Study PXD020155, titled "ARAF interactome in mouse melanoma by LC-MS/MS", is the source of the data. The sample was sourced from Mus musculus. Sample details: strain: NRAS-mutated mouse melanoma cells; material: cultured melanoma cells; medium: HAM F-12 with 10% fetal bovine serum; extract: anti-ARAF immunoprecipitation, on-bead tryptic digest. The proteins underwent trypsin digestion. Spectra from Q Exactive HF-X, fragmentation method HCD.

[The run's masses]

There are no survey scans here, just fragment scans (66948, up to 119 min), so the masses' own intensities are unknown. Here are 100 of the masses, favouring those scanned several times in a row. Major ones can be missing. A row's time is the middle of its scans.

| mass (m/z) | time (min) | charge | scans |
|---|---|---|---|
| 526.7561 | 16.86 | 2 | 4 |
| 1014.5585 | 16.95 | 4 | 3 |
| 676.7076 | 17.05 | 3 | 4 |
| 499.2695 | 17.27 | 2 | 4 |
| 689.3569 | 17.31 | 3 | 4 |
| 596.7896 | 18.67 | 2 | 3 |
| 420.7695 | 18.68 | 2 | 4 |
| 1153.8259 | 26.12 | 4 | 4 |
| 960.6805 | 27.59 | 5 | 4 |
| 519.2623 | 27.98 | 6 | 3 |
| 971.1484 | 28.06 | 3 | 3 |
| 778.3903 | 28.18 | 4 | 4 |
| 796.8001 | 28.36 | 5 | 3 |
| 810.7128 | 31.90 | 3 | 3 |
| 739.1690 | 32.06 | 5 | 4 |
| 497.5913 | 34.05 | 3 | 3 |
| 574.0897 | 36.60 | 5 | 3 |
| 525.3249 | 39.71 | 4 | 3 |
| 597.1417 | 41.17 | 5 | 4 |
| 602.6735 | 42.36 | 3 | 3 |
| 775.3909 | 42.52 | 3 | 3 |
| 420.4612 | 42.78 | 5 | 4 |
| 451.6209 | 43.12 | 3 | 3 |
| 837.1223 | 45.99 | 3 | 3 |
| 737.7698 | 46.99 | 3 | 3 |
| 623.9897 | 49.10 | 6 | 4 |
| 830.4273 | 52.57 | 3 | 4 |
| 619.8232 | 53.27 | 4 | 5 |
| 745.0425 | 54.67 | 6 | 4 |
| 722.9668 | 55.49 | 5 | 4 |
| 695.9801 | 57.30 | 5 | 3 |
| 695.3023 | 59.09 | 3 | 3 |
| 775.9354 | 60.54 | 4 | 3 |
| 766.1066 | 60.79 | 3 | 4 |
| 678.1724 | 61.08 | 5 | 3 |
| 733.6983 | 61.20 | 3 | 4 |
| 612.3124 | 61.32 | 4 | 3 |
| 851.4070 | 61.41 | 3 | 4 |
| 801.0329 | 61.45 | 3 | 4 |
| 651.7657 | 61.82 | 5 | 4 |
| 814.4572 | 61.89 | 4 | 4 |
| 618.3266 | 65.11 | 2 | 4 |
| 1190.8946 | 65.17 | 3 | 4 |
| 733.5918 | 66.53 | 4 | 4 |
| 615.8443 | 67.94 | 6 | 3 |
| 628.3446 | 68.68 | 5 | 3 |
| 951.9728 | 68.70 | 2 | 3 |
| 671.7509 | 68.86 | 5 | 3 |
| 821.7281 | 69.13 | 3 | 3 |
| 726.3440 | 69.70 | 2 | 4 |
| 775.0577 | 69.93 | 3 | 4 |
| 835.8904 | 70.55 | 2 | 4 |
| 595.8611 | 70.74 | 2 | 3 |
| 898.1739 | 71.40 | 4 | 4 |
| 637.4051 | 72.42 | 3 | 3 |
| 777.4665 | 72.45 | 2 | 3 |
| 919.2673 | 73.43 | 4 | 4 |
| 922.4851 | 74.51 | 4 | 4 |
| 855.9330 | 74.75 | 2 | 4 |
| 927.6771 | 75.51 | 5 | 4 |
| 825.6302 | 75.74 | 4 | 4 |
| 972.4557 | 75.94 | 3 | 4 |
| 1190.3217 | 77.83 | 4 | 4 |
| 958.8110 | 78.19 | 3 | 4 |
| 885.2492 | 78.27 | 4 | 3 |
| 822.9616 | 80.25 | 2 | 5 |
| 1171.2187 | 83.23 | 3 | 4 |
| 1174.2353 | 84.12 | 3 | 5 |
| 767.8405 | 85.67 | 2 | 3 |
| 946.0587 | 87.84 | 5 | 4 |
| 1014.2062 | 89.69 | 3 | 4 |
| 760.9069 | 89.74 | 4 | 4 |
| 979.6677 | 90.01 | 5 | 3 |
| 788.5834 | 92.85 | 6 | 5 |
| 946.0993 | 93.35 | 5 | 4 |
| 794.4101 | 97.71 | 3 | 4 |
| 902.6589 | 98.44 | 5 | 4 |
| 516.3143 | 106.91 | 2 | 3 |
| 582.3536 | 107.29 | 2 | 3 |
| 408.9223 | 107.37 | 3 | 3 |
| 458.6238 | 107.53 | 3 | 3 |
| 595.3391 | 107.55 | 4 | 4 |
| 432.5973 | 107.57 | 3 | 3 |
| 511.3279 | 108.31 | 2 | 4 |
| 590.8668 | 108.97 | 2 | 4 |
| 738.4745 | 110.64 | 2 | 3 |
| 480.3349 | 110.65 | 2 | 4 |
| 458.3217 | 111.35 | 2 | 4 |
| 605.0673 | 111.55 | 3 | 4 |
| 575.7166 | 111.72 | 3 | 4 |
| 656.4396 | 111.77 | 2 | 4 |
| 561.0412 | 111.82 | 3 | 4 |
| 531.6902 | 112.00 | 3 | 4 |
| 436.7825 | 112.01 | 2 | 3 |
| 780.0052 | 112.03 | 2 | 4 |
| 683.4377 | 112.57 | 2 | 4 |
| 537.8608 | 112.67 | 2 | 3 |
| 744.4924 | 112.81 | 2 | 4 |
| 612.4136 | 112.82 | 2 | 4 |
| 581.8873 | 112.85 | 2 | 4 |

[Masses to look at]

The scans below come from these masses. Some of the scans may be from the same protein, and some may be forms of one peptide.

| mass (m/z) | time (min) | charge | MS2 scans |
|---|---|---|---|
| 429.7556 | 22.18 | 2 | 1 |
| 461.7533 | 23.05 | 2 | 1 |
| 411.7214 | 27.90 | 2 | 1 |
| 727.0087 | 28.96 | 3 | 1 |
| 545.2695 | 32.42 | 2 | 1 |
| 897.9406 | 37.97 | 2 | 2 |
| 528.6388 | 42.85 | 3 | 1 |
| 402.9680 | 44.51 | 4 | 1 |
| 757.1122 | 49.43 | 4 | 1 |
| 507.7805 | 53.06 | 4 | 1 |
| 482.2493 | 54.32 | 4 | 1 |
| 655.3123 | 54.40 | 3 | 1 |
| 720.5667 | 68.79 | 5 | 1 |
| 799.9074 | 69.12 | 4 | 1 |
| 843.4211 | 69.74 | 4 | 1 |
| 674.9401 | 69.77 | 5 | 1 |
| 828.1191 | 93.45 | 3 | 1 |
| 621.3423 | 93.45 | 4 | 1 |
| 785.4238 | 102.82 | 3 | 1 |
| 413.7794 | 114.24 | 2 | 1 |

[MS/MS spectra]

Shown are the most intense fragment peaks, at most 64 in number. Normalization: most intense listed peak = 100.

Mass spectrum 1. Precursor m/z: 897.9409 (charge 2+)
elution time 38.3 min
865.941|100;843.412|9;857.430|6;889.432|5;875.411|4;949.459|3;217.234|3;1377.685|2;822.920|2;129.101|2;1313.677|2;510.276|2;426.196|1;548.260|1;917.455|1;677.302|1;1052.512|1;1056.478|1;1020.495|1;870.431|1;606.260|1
Fragment matches:
ion	m/z
y5	548.26
y6 +E	677.30
b6	510.28
b10-NH3	857.43
p-NH3 2+	889.43
Call: R(+28.03)GGPGGPP(+15.99)GPLMEQMGGR
Estimated confidence: doubtful
Other possibilities: R(+28.03)GGPGGPPGPLM(+15.99)EQMGGR, doubtful
From: RNA-binding protein EWS (Ewsr1, Q61545), if the peptide is right

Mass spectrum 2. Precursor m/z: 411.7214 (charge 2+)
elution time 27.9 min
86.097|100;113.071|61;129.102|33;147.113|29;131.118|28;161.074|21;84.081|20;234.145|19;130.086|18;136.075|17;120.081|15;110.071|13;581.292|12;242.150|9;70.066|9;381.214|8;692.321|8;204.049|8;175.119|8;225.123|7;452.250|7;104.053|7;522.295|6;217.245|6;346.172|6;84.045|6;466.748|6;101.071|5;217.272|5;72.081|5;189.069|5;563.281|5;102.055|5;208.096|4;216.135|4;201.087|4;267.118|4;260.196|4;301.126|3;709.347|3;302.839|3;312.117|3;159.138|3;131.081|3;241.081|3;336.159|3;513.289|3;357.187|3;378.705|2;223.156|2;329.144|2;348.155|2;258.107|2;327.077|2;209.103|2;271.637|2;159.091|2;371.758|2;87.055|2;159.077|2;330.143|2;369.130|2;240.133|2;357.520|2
Fragment matches:
ion	m/z
y1 +K	147.11
y2 +S	234.15
y3 +F	381.21
y4 +A	452.25
y5 +E	581.29
y6 +Q	709.35
b2 +LQ	242.15
y1-H2O	129.10
y1-NH3	130.09
y2-H2O	216.14
y5-H2O	563.28
y6-NH3	692.32
y6-H2O 2+	346.17
b2-NH3	225.12
int EA	201.09
int QE	258.11
int QEA	329.14
int EAF-H2O	330.14
int EAF	348.16
imm(E-H2O)	84.05
imm(K-NH3)	84.08
imm(L/I)	86.10
imm(Q)	101.07
imm(E)	102.06
imm(F)	120.08
Call: LQEAFSK
Estimated confidence: confident
From: Dedicator of cytokinesis protein 7 (Dock7, Q8R1A4) (or a close relative)

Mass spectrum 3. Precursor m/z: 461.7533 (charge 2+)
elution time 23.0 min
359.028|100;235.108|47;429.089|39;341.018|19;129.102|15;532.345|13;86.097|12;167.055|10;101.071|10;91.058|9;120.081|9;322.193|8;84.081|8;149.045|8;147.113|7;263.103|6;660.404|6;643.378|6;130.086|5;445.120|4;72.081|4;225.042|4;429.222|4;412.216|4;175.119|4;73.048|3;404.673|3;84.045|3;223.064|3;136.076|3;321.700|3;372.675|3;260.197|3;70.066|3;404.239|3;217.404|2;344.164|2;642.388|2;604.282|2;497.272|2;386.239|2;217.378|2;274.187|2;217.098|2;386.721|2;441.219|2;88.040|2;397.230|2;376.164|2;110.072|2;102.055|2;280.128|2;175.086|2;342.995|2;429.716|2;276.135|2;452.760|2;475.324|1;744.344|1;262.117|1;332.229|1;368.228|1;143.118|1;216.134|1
Fragment matches:
ion	m/z
y1 +K	147.11
y2 +L	260.20
y4 +SK	475.32
y5 +G	532.35
y6 +Q	660.40
y7 2+ +F	404.24
b2 +DF	263.10
y1-H2O	129.10
y1-NH3	130.09
y6-H2O	642.39
y6-NH3	643.38
y6-H2O 2+	321.70
y6-NH3 2+	322.19
a1	88.04
a2	235.11
int GSKL	386.24
imm(Q-NH3)	84.05
imm(K-NH3)	84.08
imm(L/I)	86.10
imm(Q)	101.07
imm(F)	120.08
Call: DFQGSKLK
Estimated confidence: confident
From: RNA-binding protein EWS (Ewsr1, Q61545)

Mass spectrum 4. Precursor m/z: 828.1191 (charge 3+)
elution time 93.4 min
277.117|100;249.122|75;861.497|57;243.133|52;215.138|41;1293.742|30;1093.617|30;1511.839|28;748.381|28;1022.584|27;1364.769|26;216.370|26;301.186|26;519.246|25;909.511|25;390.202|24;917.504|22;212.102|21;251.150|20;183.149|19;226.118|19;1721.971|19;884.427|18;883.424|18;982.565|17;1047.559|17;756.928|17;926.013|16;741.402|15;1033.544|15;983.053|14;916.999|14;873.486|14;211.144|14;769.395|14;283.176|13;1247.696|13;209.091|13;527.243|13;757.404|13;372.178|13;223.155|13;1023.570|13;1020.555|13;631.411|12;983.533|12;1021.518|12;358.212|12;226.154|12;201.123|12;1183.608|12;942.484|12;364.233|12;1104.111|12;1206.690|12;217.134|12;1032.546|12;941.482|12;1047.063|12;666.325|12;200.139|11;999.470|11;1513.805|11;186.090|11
Fragment matches:
ion	m/z
y5	631.41
y7 +YD	909.51
y8 +L	1022.58
y9 +A	1093.62
y10 +L	1206.69
y11 +S	1293.74
y12 +A	1364.77
y13 +F	1511.84
y15 +PI	1721.97
y15 2+	861.50
y16 2+ +E	926.01
y17 2+ +I	982.57
y18 2+ +E	1047.06
b2 +FE	277.12
b3 +I	390.20
b4 +E	519.25
y16-H2O 2+	917.00
y16-NH3 2+	917.50
a2	249.12
int PI-CO	183.15
int SL	201.12
int PI	211.14
int EI-CO	215.14
int EI	243.13
int PIF	358.21
int EIE	372.18
y18 2+ isotope	1047.56
Call: FEIEIEPIFASLALYDVKEKK
Estimated confidence: confident
From: Dedicator of cytokinesis protein 7 (Dock7, Q8R1A4)

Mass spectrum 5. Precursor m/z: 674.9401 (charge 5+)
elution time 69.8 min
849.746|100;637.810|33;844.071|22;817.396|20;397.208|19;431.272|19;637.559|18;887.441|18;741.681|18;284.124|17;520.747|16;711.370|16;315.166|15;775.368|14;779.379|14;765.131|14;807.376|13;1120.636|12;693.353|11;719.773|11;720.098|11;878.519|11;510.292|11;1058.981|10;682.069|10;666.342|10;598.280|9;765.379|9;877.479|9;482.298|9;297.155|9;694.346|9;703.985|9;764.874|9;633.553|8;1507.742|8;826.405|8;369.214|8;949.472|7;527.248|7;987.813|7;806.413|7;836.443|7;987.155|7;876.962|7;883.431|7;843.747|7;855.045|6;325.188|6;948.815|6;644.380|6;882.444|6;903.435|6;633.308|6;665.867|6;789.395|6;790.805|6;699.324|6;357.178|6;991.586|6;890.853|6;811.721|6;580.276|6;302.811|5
Fragment matches:
ion	m/z
y3 +QRK	431.27
y6 +NDD	775.37
y7 +Q	903.44
y8 2+ +H	520.75
y11 2+ +EID	699.32
y17 3+	703.99
y18 3+ +L	741.68
y19 3+ +L	779.38
y20 3+ +N	817.40
y21 3+ +P	849.75
y22 3+ +L	887.44
y24 3+ +AL	948.82
y25 3+ +D	987.16
b3 +NSL	315.17
b5 +PD	527.25
b6 +A	598.28
b7 +L	711.37
b3-H2O	297.16
b6-H2O	580.28
b7-H2O	693.35
b7-NH3	694.35
int PDA	284.12
int LPN	325.19
int LPDA	397.21
int PDALL	510.29
Call: NSLPDALLPNLLDRTPNEEIDHQNDDQRK
Estimated confidence: confident
From: Dedicator of cytokinesis protein 7 (Dock7, Q8R1A4)

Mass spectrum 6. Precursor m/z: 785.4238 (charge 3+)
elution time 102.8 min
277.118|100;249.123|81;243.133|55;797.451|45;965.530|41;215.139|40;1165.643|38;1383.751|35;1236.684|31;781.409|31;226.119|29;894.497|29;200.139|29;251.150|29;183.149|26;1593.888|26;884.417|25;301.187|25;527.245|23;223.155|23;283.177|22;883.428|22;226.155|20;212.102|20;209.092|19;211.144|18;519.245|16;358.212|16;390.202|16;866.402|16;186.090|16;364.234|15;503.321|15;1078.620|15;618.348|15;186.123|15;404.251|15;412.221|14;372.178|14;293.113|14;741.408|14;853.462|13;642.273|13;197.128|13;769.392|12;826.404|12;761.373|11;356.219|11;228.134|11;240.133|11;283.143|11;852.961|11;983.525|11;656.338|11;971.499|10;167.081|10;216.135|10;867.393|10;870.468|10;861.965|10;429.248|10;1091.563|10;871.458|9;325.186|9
Relative to scan 4, this peptide measures about 128.09 Da lighter. The peaks in common include that scan's b2, b3 and b4. Shifted by that mass: that scan's y5 to 503.32 (y4 here), y7 to 781.41 (y6 here), y8 to 894.50 (y7 here), y9 to 965.53 (y8 here), y10 to 1078.62 (y9 here).
Fragment matches:
ion	m/z
y3 +KEK	404.25
y4 +V	503.32
y5 +D	618.35
y6 +Y	781.41
y7 +L	894.50
y8 +A	965.53
y9 +L	1078.62
y10 +S	1165.64
y11 +A	1236.68
y12 +F	1383.75
y14 +PI	1593.89
y14 2+	797.45
y15 2+ +E	861.97
b2 +FE	277.12
b3 +I	390.20
b4 +E	519.25
b6 +IE	761.37
b8 +PI	971.50
y15-H2O 2+	852.96
y15-NH3 2+	853.46
a2	249.12
int PI-CO	183.15
int PI	211.14
int EI-CO	215.14
int EI	243.13
int IEI	356.22
int PIF	358.21
int EIE	372.18
int PIFA	429.25
Call: FEIEIEPIFASLALYDVKEK
Estimated confidence: confident
From: Dedicator of cytokinesis protein 7 (Dock7, Q8R1A4)

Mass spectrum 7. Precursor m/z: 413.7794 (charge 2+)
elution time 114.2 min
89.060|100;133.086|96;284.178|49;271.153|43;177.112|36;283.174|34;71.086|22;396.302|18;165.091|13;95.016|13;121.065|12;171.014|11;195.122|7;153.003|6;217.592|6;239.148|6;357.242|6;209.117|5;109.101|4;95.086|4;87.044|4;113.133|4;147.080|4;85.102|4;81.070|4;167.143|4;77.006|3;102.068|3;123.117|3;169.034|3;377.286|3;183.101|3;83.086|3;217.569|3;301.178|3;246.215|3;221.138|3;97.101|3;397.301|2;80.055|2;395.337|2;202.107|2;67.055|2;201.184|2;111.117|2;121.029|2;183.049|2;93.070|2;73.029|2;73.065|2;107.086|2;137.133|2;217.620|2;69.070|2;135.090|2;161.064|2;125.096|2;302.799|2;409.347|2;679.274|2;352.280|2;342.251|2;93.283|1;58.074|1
Fragment matches: none
Call: unidentified

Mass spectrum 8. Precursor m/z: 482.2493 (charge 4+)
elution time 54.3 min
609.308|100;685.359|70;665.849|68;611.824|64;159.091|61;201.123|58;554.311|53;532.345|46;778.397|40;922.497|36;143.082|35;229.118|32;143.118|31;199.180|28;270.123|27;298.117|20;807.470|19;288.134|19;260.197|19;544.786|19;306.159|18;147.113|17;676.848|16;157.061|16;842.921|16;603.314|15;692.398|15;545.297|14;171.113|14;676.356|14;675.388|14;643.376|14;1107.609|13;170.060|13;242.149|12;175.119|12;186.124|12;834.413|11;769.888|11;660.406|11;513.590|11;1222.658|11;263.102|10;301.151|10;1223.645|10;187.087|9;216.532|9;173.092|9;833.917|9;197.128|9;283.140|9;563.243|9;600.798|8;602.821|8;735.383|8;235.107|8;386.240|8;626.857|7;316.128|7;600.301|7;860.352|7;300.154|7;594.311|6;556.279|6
Compared with scan 3, the neutral mass is about 1003.48 Da heavier. Shared peaks include that scan's y1, y2, y5 and y6.
Fragment matches:
ion	m/z
y1 +K	147.11
y2 +L	260.20
y5 +GSK	532.35
y6 +Q	660.41
y7 +F	807.47
y8 +D	922.50
y10 +GK	1107.61
y10 2+	554.31
y11 2+ +D	611.82
y12 2+ +F	685.36
y13 2+ +W	778.40
y14 2+ +E	842.92
b2 +AA	143.08
b3 +V	242.15
y6-NH3	643.38
y11-H2O 2+	602.82
y11-NH3 2+	603.31
y12-H2O 2+	676.36
y12-NH3 2+	676.85
y13-NH3 2+	769.89
y14-H2O 2+	833.92
y14-NH3 2+	834.41
int AV-CO	143.12
int AV	171.11
int GK	186.12
int VE-CO	201.12
int VE	229.12
int FD-CO	235.11
int FD	263.10
int EW-CO	288.13
int EW-H2O	298.12
int AVE	300.15
int DGK	301.15
int EW	316.13
int GSKL	386.24
imm(W)	159.09
Call: AAVEWFDGKDFQGSKLK
Estimated confidence: confident
From: RNA-binding protein EWS (Ewsr1, Q61545)

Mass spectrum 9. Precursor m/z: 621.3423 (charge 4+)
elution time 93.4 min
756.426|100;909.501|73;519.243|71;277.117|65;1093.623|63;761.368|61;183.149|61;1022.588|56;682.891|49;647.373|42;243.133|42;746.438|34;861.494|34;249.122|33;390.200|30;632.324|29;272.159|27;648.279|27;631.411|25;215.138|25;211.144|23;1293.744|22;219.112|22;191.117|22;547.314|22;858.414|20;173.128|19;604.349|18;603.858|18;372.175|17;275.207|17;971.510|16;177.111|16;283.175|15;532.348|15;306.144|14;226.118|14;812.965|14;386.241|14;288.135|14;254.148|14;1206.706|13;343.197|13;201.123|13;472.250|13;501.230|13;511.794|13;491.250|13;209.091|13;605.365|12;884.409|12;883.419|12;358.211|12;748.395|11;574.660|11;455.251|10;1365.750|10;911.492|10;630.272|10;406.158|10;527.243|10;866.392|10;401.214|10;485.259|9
The same neutral mass as scan 4, in a different charge state and at about the same time. Recurring here: scan 4's b4, y5, y7, y8, y9, y10, y11 and y15 2+.
Fragment matches:
ion	m/z
y2 +KK	275.21
y4 +KE	532.35
y5 +V	631.41
y5 3+	211.14
y6 +D	746.44
y7 +Y	909.50
y7 2+	455.25
y8 +L	1022.59
y8 2+	511.79
y9 +A	1093.62
y9 2+	547.31
y10 +L	1206.71
y10 2+	603.86
y11 +S	1293.74
y11 2+	647.37
y12 2+ +A	682.89
y13 2+ +F	756.43
y14 2+ +I	812.97
y15 2+ +P	861.49
y15 3+	574.66
b2 +FE	277.12
b3 +I	390.20
b4 +E	519.24
b5 +I	632.32
b6 +E	761.37
b7 +P	858.41
b8 +I	971.51
y3-H2O	386.24
b4-H2O	501.23
a2	249.12
a4	491.25
int SL-CO	173.13
int FA-CO	191.12
int SL	201.12
int EI-CO	215.14
int FA	219.11
int EI	243.13
int ASL-H2O	254.15
int ASL	272.16
int FAS-H2O	288.14
int FAS	306.14
int DVK	343.20
int PIF	358.21
int EIE	372.18
int EIEI	485.26
Call: FEIEIEPIFASLALYDVKEKK
Estimated confidence: confident
From: Dedicator of cytokinesis protein 7 (Dock7, Q8R1A4)

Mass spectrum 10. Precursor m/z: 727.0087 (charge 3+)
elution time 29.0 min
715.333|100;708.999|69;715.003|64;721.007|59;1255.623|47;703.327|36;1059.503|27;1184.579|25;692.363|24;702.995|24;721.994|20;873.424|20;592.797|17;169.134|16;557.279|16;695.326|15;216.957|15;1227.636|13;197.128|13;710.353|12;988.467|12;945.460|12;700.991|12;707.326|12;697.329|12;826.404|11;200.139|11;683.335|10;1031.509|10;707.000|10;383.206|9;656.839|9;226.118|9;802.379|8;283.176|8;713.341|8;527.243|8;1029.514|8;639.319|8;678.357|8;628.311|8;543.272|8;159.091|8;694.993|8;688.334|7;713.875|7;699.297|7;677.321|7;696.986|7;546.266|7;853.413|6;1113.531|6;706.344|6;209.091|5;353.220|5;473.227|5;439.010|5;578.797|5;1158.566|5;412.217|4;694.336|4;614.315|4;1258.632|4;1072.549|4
Fragment matches: none
Call: unknown

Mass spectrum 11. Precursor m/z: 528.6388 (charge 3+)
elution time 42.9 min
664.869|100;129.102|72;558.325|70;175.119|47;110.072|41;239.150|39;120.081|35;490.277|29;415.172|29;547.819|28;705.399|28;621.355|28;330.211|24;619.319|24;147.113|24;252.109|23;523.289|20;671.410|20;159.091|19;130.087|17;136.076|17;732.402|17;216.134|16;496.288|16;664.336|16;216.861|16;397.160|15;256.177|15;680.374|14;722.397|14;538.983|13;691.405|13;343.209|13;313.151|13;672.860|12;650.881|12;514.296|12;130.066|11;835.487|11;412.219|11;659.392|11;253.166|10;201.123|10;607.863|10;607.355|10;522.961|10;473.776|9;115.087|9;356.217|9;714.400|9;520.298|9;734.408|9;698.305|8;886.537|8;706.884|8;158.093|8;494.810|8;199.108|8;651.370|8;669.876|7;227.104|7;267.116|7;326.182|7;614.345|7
Fragment matches:
ion	m/z
y1 +R	175.12
y3 +PA	343.21
y4 +F	490.28
y5 +E	619.32
y6 +L	732.40
y11 2+	664.87
b2 +VR	256.18
b9 2+	547.82
b10 2+ +F	621.36
b11 2+ +P	669.88
b12 2+ +A	705.40
y1-NH3	158.09
y3-NH3	326.18
y6-H2O	714.40
y12-NH3 2+	734.41
b2-NH3	239.15
b2-NH3 2+	120.08
b6-NH3	722.40
p-NH3 3+	522.96
int EIL	356.22
Call: VRPTREILEFPAR
Estimated confidence: confident
From: Dedicator of cytokinesis protein 7 (Dock7, Q8R1A4)
Probably co-isolated: HNYPWSKLPTNVK, charge 3, m/z 528.62; its peaks: y1 147.11, b2 252.11, b3 415.17, y5 558.33, y6 671.41, b5 698.31, y8 886.54

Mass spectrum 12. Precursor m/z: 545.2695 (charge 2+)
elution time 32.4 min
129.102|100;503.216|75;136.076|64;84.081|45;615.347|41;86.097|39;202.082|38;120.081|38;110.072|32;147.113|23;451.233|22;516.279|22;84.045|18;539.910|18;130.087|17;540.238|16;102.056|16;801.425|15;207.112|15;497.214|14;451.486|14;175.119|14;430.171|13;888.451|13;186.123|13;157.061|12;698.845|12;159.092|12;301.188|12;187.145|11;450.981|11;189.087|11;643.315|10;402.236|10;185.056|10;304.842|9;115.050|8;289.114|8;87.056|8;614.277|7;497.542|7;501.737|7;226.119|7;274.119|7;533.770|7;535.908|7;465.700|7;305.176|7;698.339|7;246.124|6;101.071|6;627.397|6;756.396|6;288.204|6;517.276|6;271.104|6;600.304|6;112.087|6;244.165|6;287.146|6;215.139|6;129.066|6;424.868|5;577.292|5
Fragment matches:
ion	m/z
y1 +K	147.11
y2 +P	244.17
y3 +G	301.19
y4 +T	402.24
y5 +N	516.28
y6 +V	615.35
y7 +W	801.43
y8 +S	888.45
b2 +SN	202.08
b3 +S	289.11
y1-H2O	129.10
y1-NH3	130.09
b2-NH3	185.06
b3-H2O	271.10
imm(K-NH3)	84.08
imm(N)	87.06
imm(W)	159.09
Call: SNSWVNTGPK
Estimated confidence: confident
From: Dedicator of cytokinesis protein 7 (Dock7, Q8R1A4)

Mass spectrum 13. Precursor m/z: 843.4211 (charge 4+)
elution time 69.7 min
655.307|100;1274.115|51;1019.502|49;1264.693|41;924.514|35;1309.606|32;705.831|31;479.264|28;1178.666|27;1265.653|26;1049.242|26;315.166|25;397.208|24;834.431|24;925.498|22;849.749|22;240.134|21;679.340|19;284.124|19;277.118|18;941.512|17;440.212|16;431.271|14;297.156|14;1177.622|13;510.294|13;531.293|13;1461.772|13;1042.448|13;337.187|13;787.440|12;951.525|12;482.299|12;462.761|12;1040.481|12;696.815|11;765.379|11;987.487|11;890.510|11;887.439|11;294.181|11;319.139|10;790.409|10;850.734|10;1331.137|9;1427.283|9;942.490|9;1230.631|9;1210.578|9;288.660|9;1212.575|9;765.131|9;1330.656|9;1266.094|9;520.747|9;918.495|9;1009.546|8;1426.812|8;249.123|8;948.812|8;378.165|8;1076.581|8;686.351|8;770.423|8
Same neutral mass as scan 5, at another charge and at about the same time. Shared peaks include scan 5's b3, y3, y8 2+, y21 3+, y22 3+ and y24 3+.
Fragment matches:
ion	m/z
y3 +QRK	431.27
y8	1040.48
y8 2+	520.75
y21 2+	1274.12
y21 3+	849.75
y22 2+ +L	1330.66
y22 3+	887.44
y24 3+ +AL	948.81
y26 3+ +PD	1019.50
b3 +NSL	315.17
b3-H2O	297.16
int PDA	284.12
int LPDA	397.21
int PDALL	510.29
Call: NSLPDALLPNLLDRTPNEEIDHQNDDQRK
Estimated confidence: tentative
From: Dedicator of cytokinesis protein 7 (Dock7, Q8R1A4), if the peptide is right

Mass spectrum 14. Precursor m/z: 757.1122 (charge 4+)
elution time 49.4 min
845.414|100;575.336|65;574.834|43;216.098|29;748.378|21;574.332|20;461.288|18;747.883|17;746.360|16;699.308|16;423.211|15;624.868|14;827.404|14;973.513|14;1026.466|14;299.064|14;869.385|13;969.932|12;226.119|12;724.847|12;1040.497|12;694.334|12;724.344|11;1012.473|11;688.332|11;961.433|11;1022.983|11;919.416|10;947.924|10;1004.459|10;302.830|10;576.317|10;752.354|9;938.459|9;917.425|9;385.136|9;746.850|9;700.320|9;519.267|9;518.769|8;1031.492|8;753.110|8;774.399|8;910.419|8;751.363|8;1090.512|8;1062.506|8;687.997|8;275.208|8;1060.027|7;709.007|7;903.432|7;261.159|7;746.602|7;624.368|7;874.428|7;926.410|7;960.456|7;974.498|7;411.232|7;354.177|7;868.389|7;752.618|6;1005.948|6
Fragment matches: none
Call: unknown

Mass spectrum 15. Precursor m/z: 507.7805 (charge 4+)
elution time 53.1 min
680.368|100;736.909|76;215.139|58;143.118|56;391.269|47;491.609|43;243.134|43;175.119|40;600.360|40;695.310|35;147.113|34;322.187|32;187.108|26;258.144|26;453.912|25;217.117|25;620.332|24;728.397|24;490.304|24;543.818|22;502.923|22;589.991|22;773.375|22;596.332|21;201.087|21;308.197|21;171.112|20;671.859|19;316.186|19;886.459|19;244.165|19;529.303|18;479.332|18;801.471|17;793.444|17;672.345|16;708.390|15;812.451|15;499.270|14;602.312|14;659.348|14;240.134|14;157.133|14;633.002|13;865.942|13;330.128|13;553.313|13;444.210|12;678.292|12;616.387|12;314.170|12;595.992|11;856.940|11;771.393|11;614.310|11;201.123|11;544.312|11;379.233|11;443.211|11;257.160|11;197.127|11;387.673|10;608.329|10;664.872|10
Fragment matches:
ion	m/z
y1 +R	175.12
y10 2+	608.33
y12 2+ +GS	680.37
y12 3+	453.91
y13 2+ +L	736.91
y13 3+	491.61
y14 2+ +I	793.44
y14 3+	529.30
y16 3+ +EA	595.99
b2 +LE	243.13
b4 +EA	443.21
y12-NH3 2+	671.86
y13-NH3 2+	728.40
b7-H2O	708.39
a2	215.14
int LGS-H2O	240.13
int LGS	258.14
int EAI	314.17
int EEA	330.13
y16 3+ isotope	596.33
Call: LEEAILGSIGARQEMVRR
Estimated confidence: fairly confident
From: Dedicator of cytokinesis protein 7 (Dock7, Q8R1A4)

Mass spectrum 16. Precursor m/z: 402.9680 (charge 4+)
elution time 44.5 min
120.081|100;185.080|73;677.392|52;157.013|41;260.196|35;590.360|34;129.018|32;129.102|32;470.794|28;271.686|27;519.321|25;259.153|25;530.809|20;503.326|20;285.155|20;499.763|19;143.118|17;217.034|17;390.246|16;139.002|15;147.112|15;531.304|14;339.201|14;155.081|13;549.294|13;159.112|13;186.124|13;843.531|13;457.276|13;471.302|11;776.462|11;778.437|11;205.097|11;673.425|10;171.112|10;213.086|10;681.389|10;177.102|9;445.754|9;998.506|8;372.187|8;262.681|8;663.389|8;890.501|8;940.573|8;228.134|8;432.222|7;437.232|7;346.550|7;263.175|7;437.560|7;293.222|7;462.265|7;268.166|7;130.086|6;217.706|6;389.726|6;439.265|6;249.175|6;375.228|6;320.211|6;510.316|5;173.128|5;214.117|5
Fragment matches:
ion	m/z
y8	998.51
y8 2+	499.76
y9 2+ +V	549.29
y11 3+ +PD	437.23
a2	173.13
imm(F)	120.08
Call: LSVPDVPKEHFGQR
Estimated confidence: tentative
From: Dedicator of cytokinesis protein 7 (Dock7, Q8R1A4), if the peptide is right
Probably co-isolated: FGLNVSSISRK, charge 3, m/z 403.23; its peaks: y1 147.11, b2 205.10, y3 390.25, b4 432.22, y5 590.36, y6 677.39, y7 776.46, y8 890.50

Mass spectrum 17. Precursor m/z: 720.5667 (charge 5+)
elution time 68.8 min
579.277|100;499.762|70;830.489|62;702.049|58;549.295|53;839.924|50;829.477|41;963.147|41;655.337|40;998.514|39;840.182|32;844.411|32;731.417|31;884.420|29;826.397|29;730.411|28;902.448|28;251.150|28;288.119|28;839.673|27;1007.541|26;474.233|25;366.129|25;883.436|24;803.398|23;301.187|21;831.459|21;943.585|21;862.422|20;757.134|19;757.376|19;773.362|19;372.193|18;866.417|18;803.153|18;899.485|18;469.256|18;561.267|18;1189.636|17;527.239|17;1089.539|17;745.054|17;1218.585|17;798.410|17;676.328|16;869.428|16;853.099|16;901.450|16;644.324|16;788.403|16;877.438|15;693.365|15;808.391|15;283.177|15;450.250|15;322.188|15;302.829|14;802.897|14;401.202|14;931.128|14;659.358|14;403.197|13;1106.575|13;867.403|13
Fragment matches:
ion	m/z
y5	644.32
y6 +E	773.36
y7 +K	901.45
y8 +P	998.51
y8 2+	499.76
y9 2+ +V	549.30
y11 2+ +PD	655.34
y18 3+	702.05
y19 3+ +E	745.05
y22 3+ +DEE	869.43
y25 3+ +PSP	963.15
y7-H2O	883.44
y7-NH3	884.42
b3-H2O	372.19
b6-H2O	693.37
b10-H2O	1089.54
b11-H2O	1218.59
int ALH	322.19
int FALH	469.26
y7 isotope	902.45
Call: ELFALHPSPDEEEPIERLSVPDVPKEHFGQR at M+1
Estimated confidence: fairly confident
From: Dedicator of cytokinesis protein 7 (Dock7, Q8R1A4)

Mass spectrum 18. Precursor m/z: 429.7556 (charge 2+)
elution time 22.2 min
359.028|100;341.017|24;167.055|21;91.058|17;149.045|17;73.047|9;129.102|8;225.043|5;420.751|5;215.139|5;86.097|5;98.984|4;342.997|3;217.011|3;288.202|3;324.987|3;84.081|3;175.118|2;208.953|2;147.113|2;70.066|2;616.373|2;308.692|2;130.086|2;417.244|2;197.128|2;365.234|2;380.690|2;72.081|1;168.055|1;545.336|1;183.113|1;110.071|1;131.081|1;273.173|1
Fragment matches:
ion	m/z
y1 +R	175.12
y2 +I	288.20
y3 +E	417.24
y4 +K	545.34
y4 2+	273.17
y5 +A	616.37
y5 2+	308.69
y6 2+ +L	365.23
a2	215.14
p-H2O 2+	420.75
imm(K-NH3)	84.08
imm(L/I)	86.10
Call: ELAKEIR
Estimated confidence: fairly confident
From: Eukaryotic translation initiation factor 5 (Eif5, P59325)

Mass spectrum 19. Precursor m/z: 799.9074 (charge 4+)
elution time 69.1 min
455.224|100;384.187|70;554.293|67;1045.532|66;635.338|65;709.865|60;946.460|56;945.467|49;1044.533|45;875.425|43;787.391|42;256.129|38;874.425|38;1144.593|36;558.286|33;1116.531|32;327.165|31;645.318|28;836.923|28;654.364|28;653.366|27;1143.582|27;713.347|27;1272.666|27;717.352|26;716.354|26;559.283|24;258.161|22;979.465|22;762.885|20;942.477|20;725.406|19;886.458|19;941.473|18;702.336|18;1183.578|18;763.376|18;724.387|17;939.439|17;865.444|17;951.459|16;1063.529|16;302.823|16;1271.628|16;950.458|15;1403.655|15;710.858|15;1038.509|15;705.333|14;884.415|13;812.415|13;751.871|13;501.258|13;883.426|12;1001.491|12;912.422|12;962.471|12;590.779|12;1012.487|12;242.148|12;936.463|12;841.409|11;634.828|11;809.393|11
Fragment matches:
ion	m/z
y5	635.34
y8 +TQD	979.47
y9 +H	1116.53
y12 +SSI	1403.66
y12 2+	702.34
y13 2+ +V	751.87
y14 2+ +A	787.39
y15 2+ +V	836.92
y15 3+	558.29
y16 2+ +V	886.46
b8	936.46
b12 2+	713.35
b13 2+ +V	762.89
b14 2+ +V	812.42
b25 3+	941.47
y17-NH3 2+	942.48
b10-NH3 2+	590.78
a2	258.16
Call: WVDNHKGVFNVEVVAVSSIHTQDPYLDK
Estimated confidence: fairly confident
From: Dedicator of cytokinesis protein 7 (Dock7, Q8R1A4)

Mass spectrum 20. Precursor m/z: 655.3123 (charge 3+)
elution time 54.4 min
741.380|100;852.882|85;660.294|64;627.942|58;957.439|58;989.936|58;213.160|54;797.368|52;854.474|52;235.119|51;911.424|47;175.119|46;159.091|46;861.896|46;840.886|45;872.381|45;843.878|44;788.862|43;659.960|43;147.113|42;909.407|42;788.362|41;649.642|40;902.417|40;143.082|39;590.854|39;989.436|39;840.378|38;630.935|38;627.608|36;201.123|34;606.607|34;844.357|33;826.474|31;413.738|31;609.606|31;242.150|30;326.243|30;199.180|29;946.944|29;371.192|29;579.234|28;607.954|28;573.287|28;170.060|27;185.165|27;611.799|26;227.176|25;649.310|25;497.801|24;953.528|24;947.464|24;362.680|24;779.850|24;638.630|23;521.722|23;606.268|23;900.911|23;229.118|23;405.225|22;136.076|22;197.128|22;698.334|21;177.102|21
Against scan 8, this peptide measures about 37.95 Da heavier. Recurring here: that scan's b2, b3 and y1. Shifted by that mass, divided by the ion's charge: scan 8's y10 2+ to 573.29, y13 2+ to 797.37, y14 2+ to 861.90.
Fragment matches:
ion	m/z
y1 +K	147.11
y10 2+	573.29
y13 2+ +WFD	797.37
y14 2+ +E	861.90
y15 2+ +V	911.42
y15 3+	607.95
y16 2+ +A	946.94
b2 +AA	143.08
b3 +V	242.15
b4 +E	371.19
b10 2+	579.23
b15 2+	852.88
b16 2+ +L	909.41
y13-H2O 2+	788.36
y13-NH3 2+	788.86
y15-H2O 2+	902.42
b15-H2O 2+	843.88
b15-NH3 2+	844.36
b16-NH3 2+	900.91
p-H2O 3+	649.31
p-NH3 3+	649.64
imm(W)	159.09
Call: AAVEWFDGKDFQGSKLK with a calcium ion in place of two protons (+37.947 Da) (unlocalised)
Estimated confidence: fairly confident
From: RNA-binding protein EWS (Ewsr1, Q61545)

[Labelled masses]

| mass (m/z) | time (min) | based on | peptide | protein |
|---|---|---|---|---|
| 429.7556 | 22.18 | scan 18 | ELAKEIR | Eif5 |
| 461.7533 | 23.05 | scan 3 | DFQGSKLK | Ewsr1 |
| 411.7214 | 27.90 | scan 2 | LQEAFSK | Dock7 (or a close relative) |
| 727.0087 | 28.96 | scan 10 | unknown | - |
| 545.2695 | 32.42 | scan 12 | SNSWVNTGPK | Dock7 |
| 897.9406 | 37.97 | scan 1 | R(+28.03)GGPGGPP(+15.99)GPLMEQMGGR (only a guess) | Ewsr1, if the peptide is right |
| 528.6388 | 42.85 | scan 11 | VRPTREILEFPAR | Dock7 |
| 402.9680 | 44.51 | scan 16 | LSVPDVPKEHFGQR (uncertain) | Dock7, if the peptide is right |
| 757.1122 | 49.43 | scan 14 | unknown | - |
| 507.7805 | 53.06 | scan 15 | LEEAILGSIGARQEMVRR | Dock7 |
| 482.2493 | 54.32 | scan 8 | AAVEWFDGKDFQGSKLK | Ewsr1 |
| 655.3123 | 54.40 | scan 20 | AAVEWFDGKDFQGSKLK with a calcium ion in place of two protons (+37.947 Da) (unlocalised) | Ewsr1 |
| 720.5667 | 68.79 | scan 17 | ELFALHPSPDEEEPIERLSVPDVPKEHFGQR at M+1 | Dock7 |
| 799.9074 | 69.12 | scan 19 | WVDNHKGVFNVEVVAVSSIHTQDPYLDK | Dock7 |
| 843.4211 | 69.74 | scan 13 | NSLPDALLPNLLDRTPNEEIDHQNDDQRK (uncertain) | Dock7, if the peptide is right |
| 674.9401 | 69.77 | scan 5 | NSLPDALLPNLLDRTPNEEIDHQNDDQRK | Dock7 |
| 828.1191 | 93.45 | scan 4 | FEIEIEPIFASLALYDVKEKK | Dock7 |
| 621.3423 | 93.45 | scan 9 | FEIEIEPIFASLALYDVKEKK | Dock7 |
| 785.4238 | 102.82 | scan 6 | FEIEIEPIFASLALYDVKEK | Dock7 |
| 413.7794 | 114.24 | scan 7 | unknown | - |

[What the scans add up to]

- Scans 2, 4, 5, 6, 9, 11, 12, 15, 17 and 19: 9 peptides of Dedicator of cytokinesis protein 7 (Dock7, Q8R1A4). These scans cover residues 200-228, 234-264, 274-294, 539-551, 712-739, 927-936, 1395-1412 and 1811-1817 of its 2130 residues. 1 of the peptides could also come from a close relative. Scans 13 and 16 may belong here too.
- Scans 3, 8 and 20: 2 peptides of RNA-binding protein EWS (Ewsr1, Q61545). These scans cover residues 424-440 of its 655 residues. Scan 1 may belong here too.